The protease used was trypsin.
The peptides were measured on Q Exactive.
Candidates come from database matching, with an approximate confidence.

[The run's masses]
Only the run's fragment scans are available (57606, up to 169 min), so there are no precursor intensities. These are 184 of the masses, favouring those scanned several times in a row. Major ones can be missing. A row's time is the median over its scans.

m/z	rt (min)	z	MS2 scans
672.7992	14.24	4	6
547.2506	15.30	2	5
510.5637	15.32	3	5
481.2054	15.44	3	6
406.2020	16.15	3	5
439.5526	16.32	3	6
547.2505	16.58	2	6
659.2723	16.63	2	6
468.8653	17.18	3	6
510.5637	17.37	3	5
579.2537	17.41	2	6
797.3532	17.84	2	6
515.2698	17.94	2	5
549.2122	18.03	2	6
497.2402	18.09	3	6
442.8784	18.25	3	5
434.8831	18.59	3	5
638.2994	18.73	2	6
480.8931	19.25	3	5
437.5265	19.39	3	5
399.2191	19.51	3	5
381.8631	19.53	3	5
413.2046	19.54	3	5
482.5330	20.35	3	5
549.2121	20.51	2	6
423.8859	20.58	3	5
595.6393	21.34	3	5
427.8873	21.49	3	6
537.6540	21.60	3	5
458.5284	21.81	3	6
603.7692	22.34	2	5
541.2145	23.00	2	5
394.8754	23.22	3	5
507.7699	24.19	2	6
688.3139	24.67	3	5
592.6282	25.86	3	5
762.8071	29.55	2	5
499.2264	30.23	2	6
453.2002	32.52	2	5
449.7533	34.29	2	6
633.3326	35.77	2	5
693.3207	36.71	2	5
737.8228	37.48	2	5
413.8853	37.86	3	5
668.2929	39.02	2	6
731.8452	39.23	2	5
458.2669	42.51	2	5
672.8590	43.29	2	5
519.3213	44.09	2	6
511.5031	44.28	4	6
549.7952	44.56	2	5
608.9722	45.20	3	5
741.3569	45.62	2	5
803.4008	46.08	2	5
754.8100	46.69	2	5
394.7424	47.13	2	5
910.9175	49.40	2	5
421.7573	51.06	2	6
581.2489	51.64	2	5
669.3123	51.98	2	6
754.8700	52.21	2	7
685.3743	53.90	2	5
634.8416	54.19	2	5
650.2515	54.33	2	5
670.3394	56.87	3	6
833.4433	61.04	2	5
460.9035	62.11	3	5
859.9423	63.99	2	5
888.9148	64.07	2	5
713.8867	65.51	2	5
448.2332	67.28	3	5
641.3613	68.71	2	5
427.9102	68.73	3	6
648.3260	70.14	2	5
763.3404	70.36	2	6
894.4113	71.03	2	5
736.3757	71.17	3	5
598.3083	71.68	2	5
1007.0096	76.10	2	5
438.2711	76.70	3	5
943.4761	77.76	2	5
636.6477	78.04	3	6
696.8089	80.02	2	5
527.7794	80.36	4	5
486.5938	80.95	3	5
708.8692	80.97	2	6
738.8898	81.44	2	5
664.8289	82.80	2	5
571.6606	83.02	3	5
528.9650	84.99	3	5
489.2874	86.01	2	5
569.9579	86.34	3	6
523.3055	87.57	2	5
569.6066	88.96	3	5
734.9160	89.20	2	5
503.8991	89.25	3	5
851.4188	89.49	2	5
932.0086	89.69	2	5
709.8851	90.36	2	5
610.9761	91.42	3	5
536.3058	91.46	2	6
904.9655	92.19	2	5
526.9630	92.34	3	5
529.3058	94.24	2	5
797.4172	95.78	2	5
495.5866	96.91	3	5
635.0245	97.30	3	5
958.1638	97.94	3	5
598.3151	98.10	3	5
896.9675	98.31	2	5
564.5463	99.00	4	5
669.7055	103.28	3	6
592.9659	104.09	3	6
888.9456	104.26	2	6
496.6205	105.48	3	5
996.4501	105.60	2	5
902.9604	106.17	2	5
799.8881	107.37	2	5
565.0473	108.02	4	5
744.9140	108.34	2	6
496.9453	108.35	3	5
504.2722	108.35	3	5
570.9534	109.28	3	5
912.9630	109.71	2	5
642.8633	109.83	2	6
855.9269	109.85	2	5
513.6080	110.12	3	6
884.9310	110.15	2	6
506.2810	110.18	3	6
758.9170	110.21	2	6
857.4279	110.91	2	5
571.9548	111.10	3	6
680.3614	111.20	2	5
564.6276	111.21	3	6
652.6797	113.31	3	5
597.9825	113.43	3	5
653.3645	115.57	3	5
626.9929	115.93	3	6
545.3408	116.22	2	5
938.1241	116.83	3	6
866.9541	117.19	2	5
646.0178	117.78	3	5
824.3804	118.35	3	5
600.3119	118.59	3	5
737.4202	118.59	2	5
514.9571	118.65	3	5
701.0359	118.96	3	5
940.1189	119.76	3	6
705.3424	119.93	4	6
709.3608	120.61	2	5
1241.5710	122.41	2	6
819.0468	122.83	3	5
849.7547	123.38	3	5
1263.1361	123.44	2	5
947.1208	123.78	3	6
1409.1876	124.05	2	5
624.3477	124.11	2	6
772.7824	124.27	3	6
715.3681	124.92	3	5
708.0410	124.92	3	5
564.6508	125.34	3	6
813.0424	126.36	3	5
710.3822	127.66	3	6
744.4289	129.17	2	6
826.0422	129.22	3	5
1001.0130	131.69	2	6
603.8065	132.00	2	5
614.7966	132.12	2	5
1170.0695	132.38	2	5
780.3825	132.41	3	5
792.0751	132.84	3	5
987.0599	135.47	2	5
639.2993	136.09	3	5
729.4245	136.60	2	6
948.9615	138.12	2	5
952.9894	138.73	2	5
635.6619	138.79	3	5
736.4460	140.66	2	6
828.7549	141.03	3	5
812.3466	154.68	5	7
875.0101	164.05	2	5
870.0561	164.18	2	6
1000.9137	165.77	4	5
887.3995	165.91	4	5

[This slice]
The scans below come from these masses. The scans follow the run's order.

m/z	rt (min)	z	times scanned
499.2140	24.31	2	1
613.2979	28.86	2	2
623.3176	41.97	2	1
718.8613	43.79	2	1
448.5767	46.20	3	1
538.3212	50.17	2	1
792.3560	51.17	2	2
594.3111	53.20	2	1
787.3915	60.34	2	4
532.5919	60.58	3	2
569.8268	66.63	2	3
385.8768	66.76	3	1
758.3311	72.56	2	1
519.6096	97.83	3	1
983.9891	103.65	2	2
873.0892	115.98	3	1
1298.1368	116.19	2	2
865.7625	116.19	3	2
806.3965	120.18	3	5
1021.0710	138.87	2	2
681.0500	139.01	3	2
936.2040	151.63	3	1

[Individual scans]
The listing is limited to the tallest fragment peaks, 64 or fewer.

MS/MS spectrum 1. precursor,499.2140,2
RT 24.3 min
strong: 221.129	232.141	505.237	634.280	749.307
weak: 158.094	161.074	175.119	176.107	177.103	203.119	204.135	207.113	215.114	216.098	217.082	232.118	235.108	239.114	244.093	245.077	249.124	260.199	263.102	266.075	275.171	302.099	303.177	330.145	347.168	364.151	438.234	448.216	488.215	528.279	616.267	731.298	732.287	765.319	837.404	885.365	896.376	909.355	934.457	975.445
Candidate peptides: no confident match

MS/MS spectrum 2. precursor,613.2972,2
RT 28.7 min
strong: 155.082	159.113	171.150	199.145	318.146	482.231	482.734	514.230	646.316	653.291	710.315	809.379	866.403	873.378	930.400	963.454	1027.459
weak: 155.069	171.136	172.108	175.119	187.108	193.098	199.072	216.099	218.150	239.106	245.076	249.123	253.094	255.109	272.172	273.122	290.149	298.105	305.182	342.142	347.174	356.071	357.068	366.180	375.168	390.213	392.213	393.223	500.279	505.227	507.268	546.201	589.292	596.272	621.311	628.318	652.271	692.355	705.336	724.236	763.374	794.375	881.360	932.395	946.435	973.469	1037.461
Candidate peptides: {"VVPGYGGGM[Oxidation]SSAK": "99%"}
Assigned peaks:
218.15	y2
305.18	y3
392.21	y4
596.27	y6
653.29	y7
710.32	y8
873.38	y9
930.40	y10
1027.46	y11
514.23	y11²⁺
199.15	b2
589.29	y7-CH4SO
318.15	y7-H2O²⁺
646.32	y8-CH4SO
809.38	y9-CH4SO
866.40	y10-CH4SO
963.45	y11-CH4SO
482.23	y11-CH4SO²⁺
505.23	y11-H2O²⁺
171.15	a2
155.08	internal PG
375.17	internal PGYG
482.73	y11-CH4SO²⁺ iso1

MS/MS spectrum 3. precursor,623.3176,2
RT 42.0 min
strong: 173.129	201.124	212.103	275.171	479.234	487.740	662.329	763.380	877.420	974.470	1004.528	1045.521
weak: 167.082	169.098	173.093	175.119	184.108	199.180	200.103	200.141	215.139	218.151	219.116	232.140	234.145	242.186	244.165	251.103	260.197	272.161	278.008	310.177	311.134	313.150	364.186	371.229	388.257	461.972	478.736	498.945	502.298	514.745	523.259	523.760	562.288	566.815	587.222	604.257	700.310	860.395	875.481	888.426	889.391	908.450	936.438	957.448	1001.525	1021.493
Candidate peptides: {"SLAPNTC[Carbamidomethyl]NIGAK": "99%"}
Assigned peaks:
218.15	y2
275.17	y3
388.26	y4
502.30	y5
662.33	y6
763.38	y7
877.42	y8
974.47	y9
487.74	y9²⁺
523.26	y10²⁺
201.12	b2
272.16	b3
200.14	y2-H2O
371.23	y4-NH3
860.40	y8-NH3
957.45	y9-NH3
478.74	y9-H2O²⁺
514.75	y10-NH3²⁺
173.13	a2
244.17	a3
169.10	internal AP
184.11	internal PN-CO
212.10	internal PN
313.15	internal PNT
587.22	internal PNTC[Carbamidomethyl]N
700.31	internal PNTC[Carbamidomethyl]NI
523.76	y10²⁺ iso1

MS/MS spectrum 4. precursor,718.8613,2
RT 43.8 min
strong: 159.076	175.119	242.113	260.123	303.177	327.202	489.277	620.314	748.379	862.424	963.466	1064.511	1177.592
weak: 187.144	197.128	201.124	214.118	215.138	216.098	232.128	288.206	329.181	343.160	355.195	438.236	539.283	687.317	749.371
Candidate peptides: {"TGTLTTNQMSVQR": "99%"}
Assigned peaks:
175.12	y1
303.18	y2
489.28	y4
620.31	y5
748.38	y6
862.42	y7
963.47	y8
1064.51	y9
1177.59	y10
159.08	b2
260.12	b3
242.11	b3-H2O
355.20	b4-H2O
232.13	a3
187.14	internal TL-CO
197.13	internal TL-H2O
215.14	internal TL
216.10	internal TN

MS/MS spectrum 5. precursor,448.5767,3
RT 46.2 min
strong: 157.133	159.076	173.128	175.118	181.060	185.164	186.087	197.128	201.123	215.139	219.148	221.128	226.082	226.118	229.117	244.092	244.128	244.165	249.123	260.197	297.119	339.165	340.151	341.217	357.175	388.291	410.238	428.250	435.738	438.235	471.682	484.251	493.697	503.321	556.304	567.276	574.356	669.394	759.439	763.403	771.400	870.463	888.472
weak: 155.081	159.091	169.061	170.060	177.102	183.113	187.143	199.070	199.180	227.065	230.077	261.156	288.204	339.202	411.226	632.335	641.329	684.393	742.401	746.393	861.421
Candidate peptides: {"QDLVEGQADKLK": "99%"}
Assigned peaks:
260.20	y2
388.29	y3
503.32	y4
574.36	y5
759.44	y7
888.47	y8
244.09	b2
357.18	b3
684.39	y6-H2O
742.40	y7-NH3
870.46	y8-H2O
435.74	y8-H2O²⁺
226.08	b2-H2O
227.07	b2-NH3
339.17	b3-H2O
340.15	b3-NH3
438.24	b4-H2O
567.28	b5-H2O
428.25	internal ADKL

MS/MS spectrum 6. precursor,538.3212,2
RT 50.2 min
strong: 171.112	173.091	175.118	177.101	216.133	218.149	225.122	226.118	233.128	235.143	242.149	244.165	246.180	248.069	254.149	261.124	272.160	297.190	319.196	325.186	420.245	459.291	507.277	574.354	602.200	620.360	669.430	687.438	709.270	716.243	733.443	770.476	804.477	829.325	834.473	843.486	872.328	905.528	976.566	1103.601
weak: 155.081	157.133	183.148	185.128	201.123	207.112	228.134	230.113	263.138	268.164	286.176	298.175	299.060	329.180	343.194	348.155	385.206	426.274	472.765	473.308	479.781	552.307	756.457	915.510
Candidate peptides: {"VATAILSTTAK": "99%"}
Assigned peaks:
218.15	y2
319.20	y3
420.25	y4
507.28	y5
620.36	y6
733.44	y7
804.48	y8
905.53	y9
976.57	y10
171.11	b2
272.16	b3
343.19	b4
201.12	y2-NH3
479.78	y10-H2O²⁺
254.15	b3-H2O
325.19	b4-H2O
244.17	a3
155.08	internal AT-H2O
157.13	internal AI-CO
173.09	internal AT
185.13	internal AI
268.16	internal TAI-H2O
286.18	internal TAI

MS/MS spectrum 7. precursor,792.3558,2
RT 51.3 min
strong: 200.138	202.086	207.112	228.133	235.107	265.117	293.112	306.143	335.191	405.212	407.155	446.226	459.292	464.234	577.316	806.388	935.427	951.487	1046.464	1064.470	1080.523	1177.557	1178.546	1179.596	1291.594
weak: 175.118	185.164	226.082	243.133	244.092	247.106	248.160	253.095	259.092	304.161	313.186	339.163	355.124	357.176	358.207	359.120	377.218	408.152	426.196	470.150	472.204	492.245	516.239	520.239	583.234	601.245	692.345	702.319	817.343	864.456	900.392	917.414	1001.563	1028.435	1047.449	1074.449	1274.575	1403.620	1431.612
Candidate peptides: {"YENLLGNSSDC[Carbamidomethyl]VGR": "40%"}
Assigned peaks:
175.12	y1
1064.47	y10
1177.56	y11
1291.59	y12
293.11	b2
407.16	b3
520.24	b4
1046.46	y10-H2O
1047.45	y10-NH3
1274.58	y12-NH3
1403.62	y13-NH3
702.32	y13-NH3²⁺
265.12	a2
492.25	a4
200.14	internal NL-CO
226.08	internal EN-H2O
228.13	internal NL
244.09	internal EN
339.16	internal ENL-H2O
357.18	internal ENL

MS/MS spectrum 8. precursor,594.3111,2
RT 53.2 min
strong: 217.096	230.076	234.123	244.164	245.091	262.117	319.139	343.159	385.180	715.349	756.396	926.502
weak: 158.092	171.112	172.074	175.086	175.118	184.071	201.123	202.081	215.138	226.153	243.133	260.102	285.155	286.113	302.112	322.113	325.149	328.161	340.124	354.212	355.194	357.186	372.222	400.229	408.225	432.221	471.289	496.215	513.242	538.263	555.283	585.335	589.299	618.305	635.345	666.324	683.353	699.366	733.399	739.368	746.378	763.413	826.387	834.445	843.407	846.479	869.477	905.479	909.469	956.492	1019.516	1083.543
Candidate peptides: {"NFGIGNNVQPK": "99%"}
Assigned peaks:
244.16	y2
372.22	y3
471.29	y4
585.34	y5
756.40	y7
869.48	y8
926.50	y9
262.12	b2
319.14	b3
432.22	b4
226.15	y2-H2O
354.21	y3-H2O
355.19	y3-NH3
739.37	y7-NH3
909.47	y9-NH3
245.09	b2-NH3
302.11	b3-NH3
234.12	a2
171.11	internal GI
285.16	internal IGN
286.11	internal GNN
328.16	internal NNV
385.18	internal GNNV

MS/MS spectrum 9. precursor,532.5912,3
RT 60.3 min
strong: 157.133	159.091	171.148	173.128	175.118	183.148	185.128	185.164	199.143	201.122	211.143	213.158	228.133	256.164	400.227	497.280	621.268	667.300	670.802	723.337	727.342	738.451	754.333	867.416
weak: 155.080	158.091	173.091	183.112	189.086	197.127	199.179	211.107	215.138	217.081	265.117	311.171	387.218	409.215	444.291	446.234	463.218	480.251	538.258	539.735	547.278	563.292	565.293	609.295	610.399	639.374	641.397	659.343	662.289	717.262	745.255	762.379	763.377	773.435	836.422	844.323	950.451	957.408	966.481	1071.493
Candidate peptides: {"AALVYGQMNEPPGAR and a sodium ion in place of a proton (+21.982 Da), position not fixed by the fragments": "90%"}
Assigned peaks:
175.12	y1
400.23	y4
497.28	y5
539.74	y10²⁺
621.27	y11²⁺
670.80	y12²⁺
727.34	y13²⁺
256.16	b3
158.09	y1-NH3
480.25	y5-NH3
662.29	y12-NH3²⁺

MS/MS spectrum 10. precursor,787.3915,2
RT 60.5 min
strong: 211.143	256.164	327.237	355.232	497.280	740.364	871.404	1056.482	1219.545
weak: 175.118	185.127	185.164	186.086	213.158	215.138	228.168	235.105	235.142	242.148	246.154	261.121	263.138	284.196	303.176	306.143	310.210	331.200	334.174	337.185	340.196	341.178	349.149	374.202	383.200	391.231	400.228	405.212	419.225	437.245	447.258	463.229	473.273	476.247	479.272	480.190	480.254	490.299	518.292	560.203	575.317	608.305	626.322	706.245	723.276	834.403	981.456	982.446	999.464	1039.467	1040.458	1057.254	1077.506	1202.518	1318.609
Against scan 9, the neutral mass is about 21.98 Da lighter. Recurring here: scan 9's b3, y1, y4 and y5.
Candidate peptides: {"AALVYGQMNEPPGAR": "99%"}
Assigned peaks:
175.12	y1
246.15	y2
303.18	y3
400.23	y4
497.28	y5
626.32	y6
740.36	y7
871.40	y8
999.46	y9
1056.48	y10
1219.55	y11
1318.61	y12
256.16	b3
355.23	b4
518.29	b5
575.32	b6
1077.51	b10
383.20	y4-NH3
480.25	y5-NH3
981.46	y9-H2O
1202.52	y11-NH3
228.17	a3
327.24	a4
490.30	a5
185.13	internal AL
185.16	internal LV-CO
186.09	internal GQ
213.16	internal LV
235.14	internal VY-CO
263.14	internal VY
284.20	internal ALV
349.15	internal YGQ
447.26	internal ALVY
480.19	internal YGQM

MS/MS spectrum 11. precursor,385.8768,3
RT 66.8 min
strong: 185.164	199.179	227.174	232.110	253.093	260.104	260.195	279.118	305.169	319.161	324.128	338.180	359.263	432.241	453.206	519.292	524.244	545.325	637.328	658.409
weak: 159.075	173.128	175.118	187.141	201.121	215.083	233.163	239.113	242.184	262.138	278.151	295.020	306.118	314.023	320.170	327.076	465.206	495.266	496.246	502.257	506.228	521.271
Candidate peptides: {"SLHDALC[Carbamidomethyl]VLK": "99%"}
Assigned peaks:
260.20	y2
359.26	y3
519.29	y4
201.12	b2
338.18	b3
453.21	b4
524.24	b5
637.33	b6
242.18	y2-H2O
320.17	b3-H2O
506.23	b5-H2O
496.25	b9-H2O²⁺
173.13	a2
324.13	internal HDA

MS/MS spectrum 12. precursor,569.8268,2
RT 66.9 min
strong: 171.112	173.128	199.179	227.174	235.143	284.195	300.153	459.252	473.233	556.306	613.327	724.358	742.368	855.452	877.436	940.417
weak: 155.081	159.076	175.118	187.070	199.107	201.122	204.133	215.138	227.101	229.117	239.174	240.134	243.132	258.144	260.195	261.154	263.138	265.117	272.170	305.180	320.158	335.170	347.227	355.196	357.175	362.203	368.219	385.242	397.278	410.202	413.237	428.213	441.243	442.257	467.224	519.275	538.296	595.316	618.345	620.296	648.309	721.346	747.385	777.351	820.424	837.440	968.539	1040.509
Candidate peptides: {"GLILEGPPGTGK": "99%"}
Assigned peaks:
204.13	y2
305.18	y3
362.20	y4
459.25	y5
556.31	y6
613.33	y7
742.37	y8
855.45	y9
968.54	y10
171.11	b2
284.20	b3
397.28	b4
441.24	y5-H2O
538.30	y6-H2O
595.32	y7-H2O
724.36	y8-H2O
837.44	y9-H2O
155.08	internal GP
159.08	internal GT
187.07	internal EG
199.18	internal LI-CO
215.14	internal LE-CO
227.17	internal LI
243.13	internal LE
300.15	internal LEG
410.20	internal PPGTG
413.24	internal ILEG

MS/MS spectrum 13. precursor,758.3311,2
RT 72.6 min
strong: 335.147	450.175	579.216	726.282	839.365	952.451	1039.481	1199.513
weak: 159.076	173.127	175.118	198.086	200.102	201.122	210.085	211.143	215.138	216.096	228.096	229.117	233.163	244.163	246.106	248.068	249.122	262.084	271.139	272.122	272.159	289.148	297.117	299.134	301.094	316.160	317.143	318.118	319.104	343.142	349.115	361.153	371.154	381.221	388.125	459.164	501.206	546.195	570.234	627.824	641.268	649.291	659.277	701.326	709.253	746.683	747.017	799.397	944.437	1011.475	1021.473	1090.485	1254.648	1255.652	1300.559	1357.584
Candidate peptides: {"ASGTC[Carbamidomethyl]SLIFEDC[Carbamidomethyl]R": "99%"}
Assigned peaks:
175.12	y1
335.15	y2
450.18	y3
579.22	y4
726.28	y5
839.37	y6
952.45	y7
1039.48	y8
1199.51	y9
1300.56	y10
1357.58	y11
159.08	b2
216.10	b3
317.14	b4
318.12	y2-NH3
709.25	y5-NH3
1021.47	y8-H2O
198.09	b3-H2O
299.13	b4-H2O
459.16	b5-H2O
546.20	b6-H2O
659.28	b7-H2O
289.15	a4
173.13	internal SL-CO
201.12	internal SL
228.10	internal SGT-H2O
246.11	internal SGT
248.07	internal C[Carbamidomethyl]S
262.08	internal TC[Carbamidomethyl]
301.09	internal GTC[Carbamidomethyl]-H2O
319.10	internal GTC[Carbamidomethyl]
343.14	internal C[Carbamidomethyl]SL-H2O
349.12	internal TC[Carbamidomethyl]S
361.15	internal C[Carbamidomethyl]SL

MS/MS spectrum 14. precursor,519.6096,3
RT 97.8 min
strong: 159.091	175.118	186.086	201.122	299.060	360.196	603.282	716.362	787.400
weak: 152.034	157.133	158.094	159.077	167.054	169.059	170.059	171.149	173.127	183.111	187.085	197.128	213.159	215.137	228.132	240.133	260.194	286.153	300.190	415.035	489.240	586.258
Candidate peptides: {"GQSLVVWAINEGQR": "99%"}
Assigned peaks:
175.12	y1
360.20	y3
489.24	y4
603.28	y5
716.36	y6
787.40	y7
186.09	b2
286.15	y2-NH3
586.26	y5-NH3
169.06	b2-NH3
158.09	a2
173.13	internal SL-CO
183.11	internal SL-H2O
201.12	internal SL
213.16	internal LV
228.13	internal IN
300.19	internal SLV
159.09	immonium W

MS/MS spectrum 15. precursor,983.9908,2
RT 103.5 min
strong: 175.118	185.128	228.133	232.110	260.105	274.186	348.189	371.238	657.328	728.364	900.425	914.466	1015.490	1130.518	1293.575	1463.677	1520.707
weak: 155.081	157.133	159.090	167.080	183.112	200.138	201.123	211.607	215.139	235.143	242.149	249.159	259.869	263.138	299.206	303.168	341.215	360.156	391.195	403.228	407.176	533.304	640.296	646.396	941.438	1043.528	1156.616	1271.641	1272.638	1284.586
Candidate peptides: {"AIYVGGLYDTWAPGGGDVR": "50%", "ALYVGGLYDTWAPGGGDVR": "50%"}
These differ only by I and L, which have the same mass.
Assigned peaks for the first candidate:
175.12	y1
274.19	y2
657.33	y7
728.36	y8
1015.49	y10
1130.52	y11
1293.58	y12
1463.68	y14
1520.71	y15
185.13	b2
348.19	b3
640.30	y7-NH3
157.13	a2
155.08	internal PG
228.13	internal GGL
235.14	internal YV-CO
263.14	internal YV
391.20	internal GGLY
159.09	immonium W

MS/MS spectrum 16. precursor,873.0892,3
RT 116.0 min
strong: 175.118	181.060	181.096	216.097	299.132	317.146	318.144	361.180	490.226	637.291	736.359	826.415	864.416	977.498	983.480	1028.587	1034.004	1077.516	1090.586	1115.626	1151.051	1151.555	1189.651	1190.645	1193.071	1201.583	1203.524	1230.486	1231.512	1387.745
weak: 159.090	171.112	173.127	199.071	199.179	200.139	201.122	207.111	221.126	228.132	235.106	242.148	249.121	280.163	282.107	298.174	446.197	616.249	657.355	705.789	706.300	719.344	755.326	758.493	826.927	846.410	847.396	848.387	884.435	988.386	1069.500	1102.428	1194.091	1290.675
Candidate peptides: {"SQTFSTAQDNQPTVLIQVFEGER and a sodium ion in place of a proton (+21.982 Da), position not fixed by the fragments": "90%"}
Assigned peaks:
175.12	y1
361.18	y3
181.10	y3²⁺
490.23	y4
637.29	y5
736.36	y6
864.42	y7
977.50	y8
1090.59	y9
1189.65	y10
1290.68	y11
1387.75	y12
983.48	y17²⁺
1034.00	y18²⁺
1077.52	y19²⁺
1151.05	y20²⁺
1201.58	y21²⁺
216.10	b2
317.15	b3
988.39	b9
1102.43	b10
1230.49	b11
719.34	y6-NH3
846.41	y7-H2O
847.40	y7-NH3
1193.07	y21-NH3²⁺
199.07	b2-NH3
299.13	b3-H2O
446.20	b4-H2O
706.30	b7-NH3
173.13	internal TV-CO
200.14	internal QV-CO
201.12	internal TV
207.11	internal FS-CO
221.13	internal TF-CO
228.13	internal QV
235.11	internal FS
242.15	internal IQ
249.12	internal TF
280.16	internal PTV-H2O
298.17	internal PTV
1151.56	y20²⁺ iso1
1190.65	y10 iso1

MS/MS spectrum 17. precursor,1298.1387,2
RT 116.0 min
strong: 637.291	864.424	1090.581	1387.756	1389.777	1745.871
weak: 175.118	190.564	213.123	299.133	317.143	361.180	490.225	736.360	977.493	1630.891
Compared with scan 16, this peptide measures about 21.98 Da lighter. Recurring here: scan 16's y3, y4, y5, y6, y7, y8, y9 and y12.
Candidate peptides: {"SQTFSTAQDNQPTVLIQVFEGER": "90%"}
Assigned peaks:
175.12	y1
361.18	y3
490.23	y4
637.29	y5
736.36	y6
864.42	y7
977.49	y8
1090.58	y9
1387.76	y12
317.14	b3
299.13	b3-H2O

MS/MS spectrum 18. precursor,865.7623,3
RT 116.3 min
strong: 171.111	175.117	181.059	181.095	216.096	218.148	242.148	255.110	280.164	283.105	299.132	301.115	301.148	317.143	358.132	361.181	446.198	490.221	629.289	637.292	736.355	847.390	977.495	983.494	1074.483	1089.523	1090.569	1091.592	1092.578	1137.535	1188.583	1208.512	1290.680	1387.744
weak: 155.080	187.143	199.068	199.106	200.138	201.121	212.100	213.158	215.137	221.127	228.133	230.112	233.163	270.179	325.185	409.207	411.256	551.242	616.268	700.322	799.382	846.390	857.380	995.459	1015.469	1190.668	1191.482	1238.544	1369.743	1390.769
Same neutral mass as scan 17, in a different charge state and at about the same time. Shared peaks include that scan's b3, y1, y3, y4, y5, y6, y8 and y12.
Candidate peptides: {"SQTFSTAQDNQPTVLIQVFEGER": "99%"}
Assigned peaks:
175.12	y1
361.18	y3
181.10	y3²⁺
490.22	y4
637.29	y5
736.36	y6
977.50	y8
1387.74	y12
216.10	b2
317.14	b3
551.24	b5
1208.51	b11
847.39	y7-NH3
1369.74	y12-H2O
199.07	b2-NH3
299.13	b3-H2O
446.20	b4-H2O
1191.48	b11-NH3
171.11	internal PT-CO
199.11	internal PT
200.14	internal QV-CO
201.12	internal TV
212.10	internal QT-H2O
213.16	internal VL
228.13	internal QV
230.11	internal QT
242.15	internal IQ
301.15	internal TAQ
358.13	internal QDN
411.26	internal PTVL

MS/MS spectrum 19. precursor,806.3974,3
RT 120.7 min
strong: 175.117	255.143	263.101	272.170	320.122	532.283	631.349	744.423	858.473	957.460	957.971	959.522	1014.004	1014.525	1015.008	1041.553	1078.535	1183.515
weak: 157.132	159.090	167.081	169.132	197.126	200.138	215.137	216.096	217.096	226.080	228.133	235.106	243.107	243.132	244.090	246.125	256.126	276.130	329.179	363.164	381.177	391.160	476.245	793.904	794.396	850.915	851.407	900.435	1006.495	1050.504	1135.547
Candidate peptides: {"FDGALNVDVTEFQTNLVPYPR and a sodium ion in place of a proton (+21.982 Da), position not fixed by the fragments": "90%"}
Assigned peaks:
175.12	y1
272.17	y2
532.28	y4
631.35	y5
858.47	y7
959.52	y8
850.92	y14²⁺
900.44	y15²⁺
957.46	y16²⁺
1014.00	y17²⁺
1135.55	y20²⁺
263.10	b2
320.12	b3
391.16	b4
1183.52	b11
255.14	y2-NH3
235.11	a2
363.16	a4
169.13	internal VP-CO
197.13	internal VP
200.14	internal LN-CO
216.10	internal TN
228.13	internal LN
244.09	internal DGA
276.13	internal FQ
329.18	internal TNL

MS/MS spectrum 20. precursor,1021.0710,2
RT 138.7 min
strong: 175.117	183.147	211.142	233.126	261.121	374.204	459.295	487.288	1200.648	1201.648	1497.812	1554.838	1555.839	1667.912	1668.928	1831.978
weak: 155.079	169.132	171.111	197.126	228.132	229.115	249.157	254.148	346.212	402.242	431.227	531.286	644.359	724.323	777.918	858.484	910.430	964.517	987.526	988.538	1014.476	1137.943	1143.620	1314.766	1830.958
Candidate peptides: {"IPYIGPSLGGVETLVE[Methyl]QVR": "50%", "IPYIGPSLGGVE[Methyl]TLVEQVR": "20%"}
The site of the modification is ambiguous.
Assigned peaks for the first candidate:
175.12	y1
402.24	y3
644.36	y5
987.53	y8
1143.62	y10
1200.65	y11
1497.81	y14
1554.84	y15
777.92	y15²⁺
1667.91	y16
964.52	y18²⁺
211.14	b2
374.20	b3
487.29	b4
183.15	a2
346.21	a3
459.30	a4
155.08	internal GP
171.11	internal IG
228.13	internal QV
229.12	internal VE
233.13	internal PY-CO
261.12	internal PY
431.23	internal PYIG
988.54	y8 iso1
1201.65	y11 iso1
1555.84	y15 iso1
1668.93	y16 iso1

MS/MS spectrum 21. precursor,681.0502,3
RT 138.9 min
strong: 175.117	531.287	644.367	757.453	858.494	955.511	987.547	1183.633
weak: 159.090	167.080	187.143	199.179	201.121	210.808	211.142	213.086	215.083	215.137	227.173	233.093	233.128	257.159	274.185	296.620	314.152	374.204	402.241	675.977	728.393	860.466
Candidate peptides: {"IPYIGPSLGGVETLVE[Methyl]QVR": "45%"}
Assigned peaks:
175.12	y1
274.19	y2
402.24	y3
644.37	y5
757.45	y6
858.49	y7
987.55	y8
211.14	b2
374.20	b3
728.39	b7
955.51	b10
1183.63	b12
257.16	y2-NH3
187.14	internal TL-CO
201.12	internal SL
215.14	internal TL

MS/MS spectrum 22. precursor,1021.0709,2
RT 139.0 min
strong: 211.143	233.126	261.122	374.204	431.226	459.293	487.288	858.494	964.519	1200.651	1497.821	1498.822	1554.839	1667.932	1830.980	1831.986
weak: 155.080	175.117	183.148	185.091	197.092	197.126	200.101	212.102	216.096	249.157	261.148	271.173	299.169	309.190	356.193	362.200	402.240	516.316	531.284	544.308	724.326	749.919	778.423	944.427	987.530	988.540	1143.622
Candidate peptides: {"IPYIGPSLGGVETLVE[Methyl]QVR": "20%", "IPYIGPSLGGVE[Methyl]TLVEQVR": "10%"}
The site of the modification is ambiguous.
Assigned peaks for the first candidate:
175.12	y1
402.24	y3
858.49	y7
987.53	y8
1143.62	y10
1200.65	y11
1497.82	y14
1554.84	y15
1667.93	y16
1830.98	y17
964.52	y18²⁺
211.14	b2
374.20	b3
487.29	b4
544.31	b5
356.19	b3-H2O
183.15	a2
459.29	a4
516.32	a5
155.08	internal GP
185.09	internal PS
233.13	internal PY-CO
261.12	internal PY
431.23	internal PYIG
1498.82	y14 iso1
1831.99	y17 iso1

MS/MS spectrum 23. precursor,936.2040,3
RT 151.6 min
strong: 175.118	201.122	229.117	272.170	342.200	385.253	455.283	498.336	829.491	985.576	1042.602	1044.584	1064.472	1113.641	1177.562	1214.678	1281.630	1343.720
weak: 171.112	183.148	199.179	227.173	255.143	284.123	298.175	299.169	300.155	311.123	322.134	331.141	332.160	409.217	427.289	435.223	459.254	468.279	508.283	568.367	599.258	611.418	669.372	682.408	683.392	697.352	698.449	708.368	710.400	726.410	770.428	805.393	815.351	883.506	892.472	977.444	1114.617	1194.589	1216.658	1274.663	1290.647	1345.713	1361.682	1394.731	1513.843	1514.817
Candidate peptides: {"DLLLLDVTPLSLGLETAGGVMTVLIPR": "99%"}
Assigned peaks:
175.12	y1
272.17	y2
385.25	y3
498.34	y4
698.45	y6
829.49	y7
985.58	y9
1042.60	y10
1113.64	y11
1214.68	y12
1343.72	y13
229.12	b2
342.20	b3
455.28	b4
568.37	b5
683.39	b6
883.51	b8
255.14	y2-NH3
201.12	a2
427.29	a4
171.11	internal LG
199.18	internal LL-CO
227.17	internal LL
298.18	internal VTP
300.16	internal GLE
332.16	internal VMT
468.28	internal PLSLG

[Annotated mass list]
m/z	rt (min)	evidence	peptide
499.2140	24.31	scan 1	unknown
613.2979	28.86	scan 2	VVPGYGGGM[Oxidation]SSAK
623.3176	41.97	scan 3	SLAPNTC[Carbamidomethyl]NIGAK
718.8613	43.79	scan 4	TGTLTTNQMSVQR
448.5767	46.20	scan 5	QDLVEGQADKLK
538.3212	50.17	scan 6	VATAILSTTAK
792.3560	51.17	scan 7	YENLLGNSSDC[Carbamidomethyl]VGR (only a guess)
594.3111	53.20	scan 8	NFGIGNNVQPK
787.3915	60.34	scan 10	AALVYGQMNEPPGAR
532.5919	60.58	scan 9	AALVYGQMNEPPGAR, carrying a sodium ion in place of a proton (+21.982 Da) at an undetermined site
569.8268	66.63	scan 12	GLILEGPPGTGK
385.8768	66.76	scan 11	SLHDALC[Carbamidomethyl]VLK
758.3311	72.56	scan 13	ASGTC[Carbamidomethyl]SLIFEDC[Carbamidomethyl]R
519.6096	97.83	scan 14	GQSLVVWAINEGQR
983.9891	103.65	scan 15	AIYVGGLYDTWAPGGGDVR (I or L uncertain)
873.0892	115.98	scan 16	SQTFSTAQDNQPTVLIQVFEGER plus a sodium ion in place of a proton (+21.982 Da), site not determined
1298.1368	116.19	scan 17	SQTFSTAQDNQPTVLIQVFEGER
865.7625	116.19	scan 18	SQTFSTAQDNQPTVLIQVFEGER
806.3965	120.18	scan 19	FDGALNVDVTEFQTNLVPYPR, carrying a sodium ion in place of a proton (+21.982 Da) at an undetermined site
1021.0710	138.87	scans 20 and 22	IPYIGPSLGGVETLVE[Methyl]QVR (uncertain)
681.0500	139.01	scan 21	IPYIGPSLGGVETLVE[Methyl]QVR (only a guess)
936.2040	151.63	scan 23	DLLLLDVTPLSLGLETAGGVMTVLIPR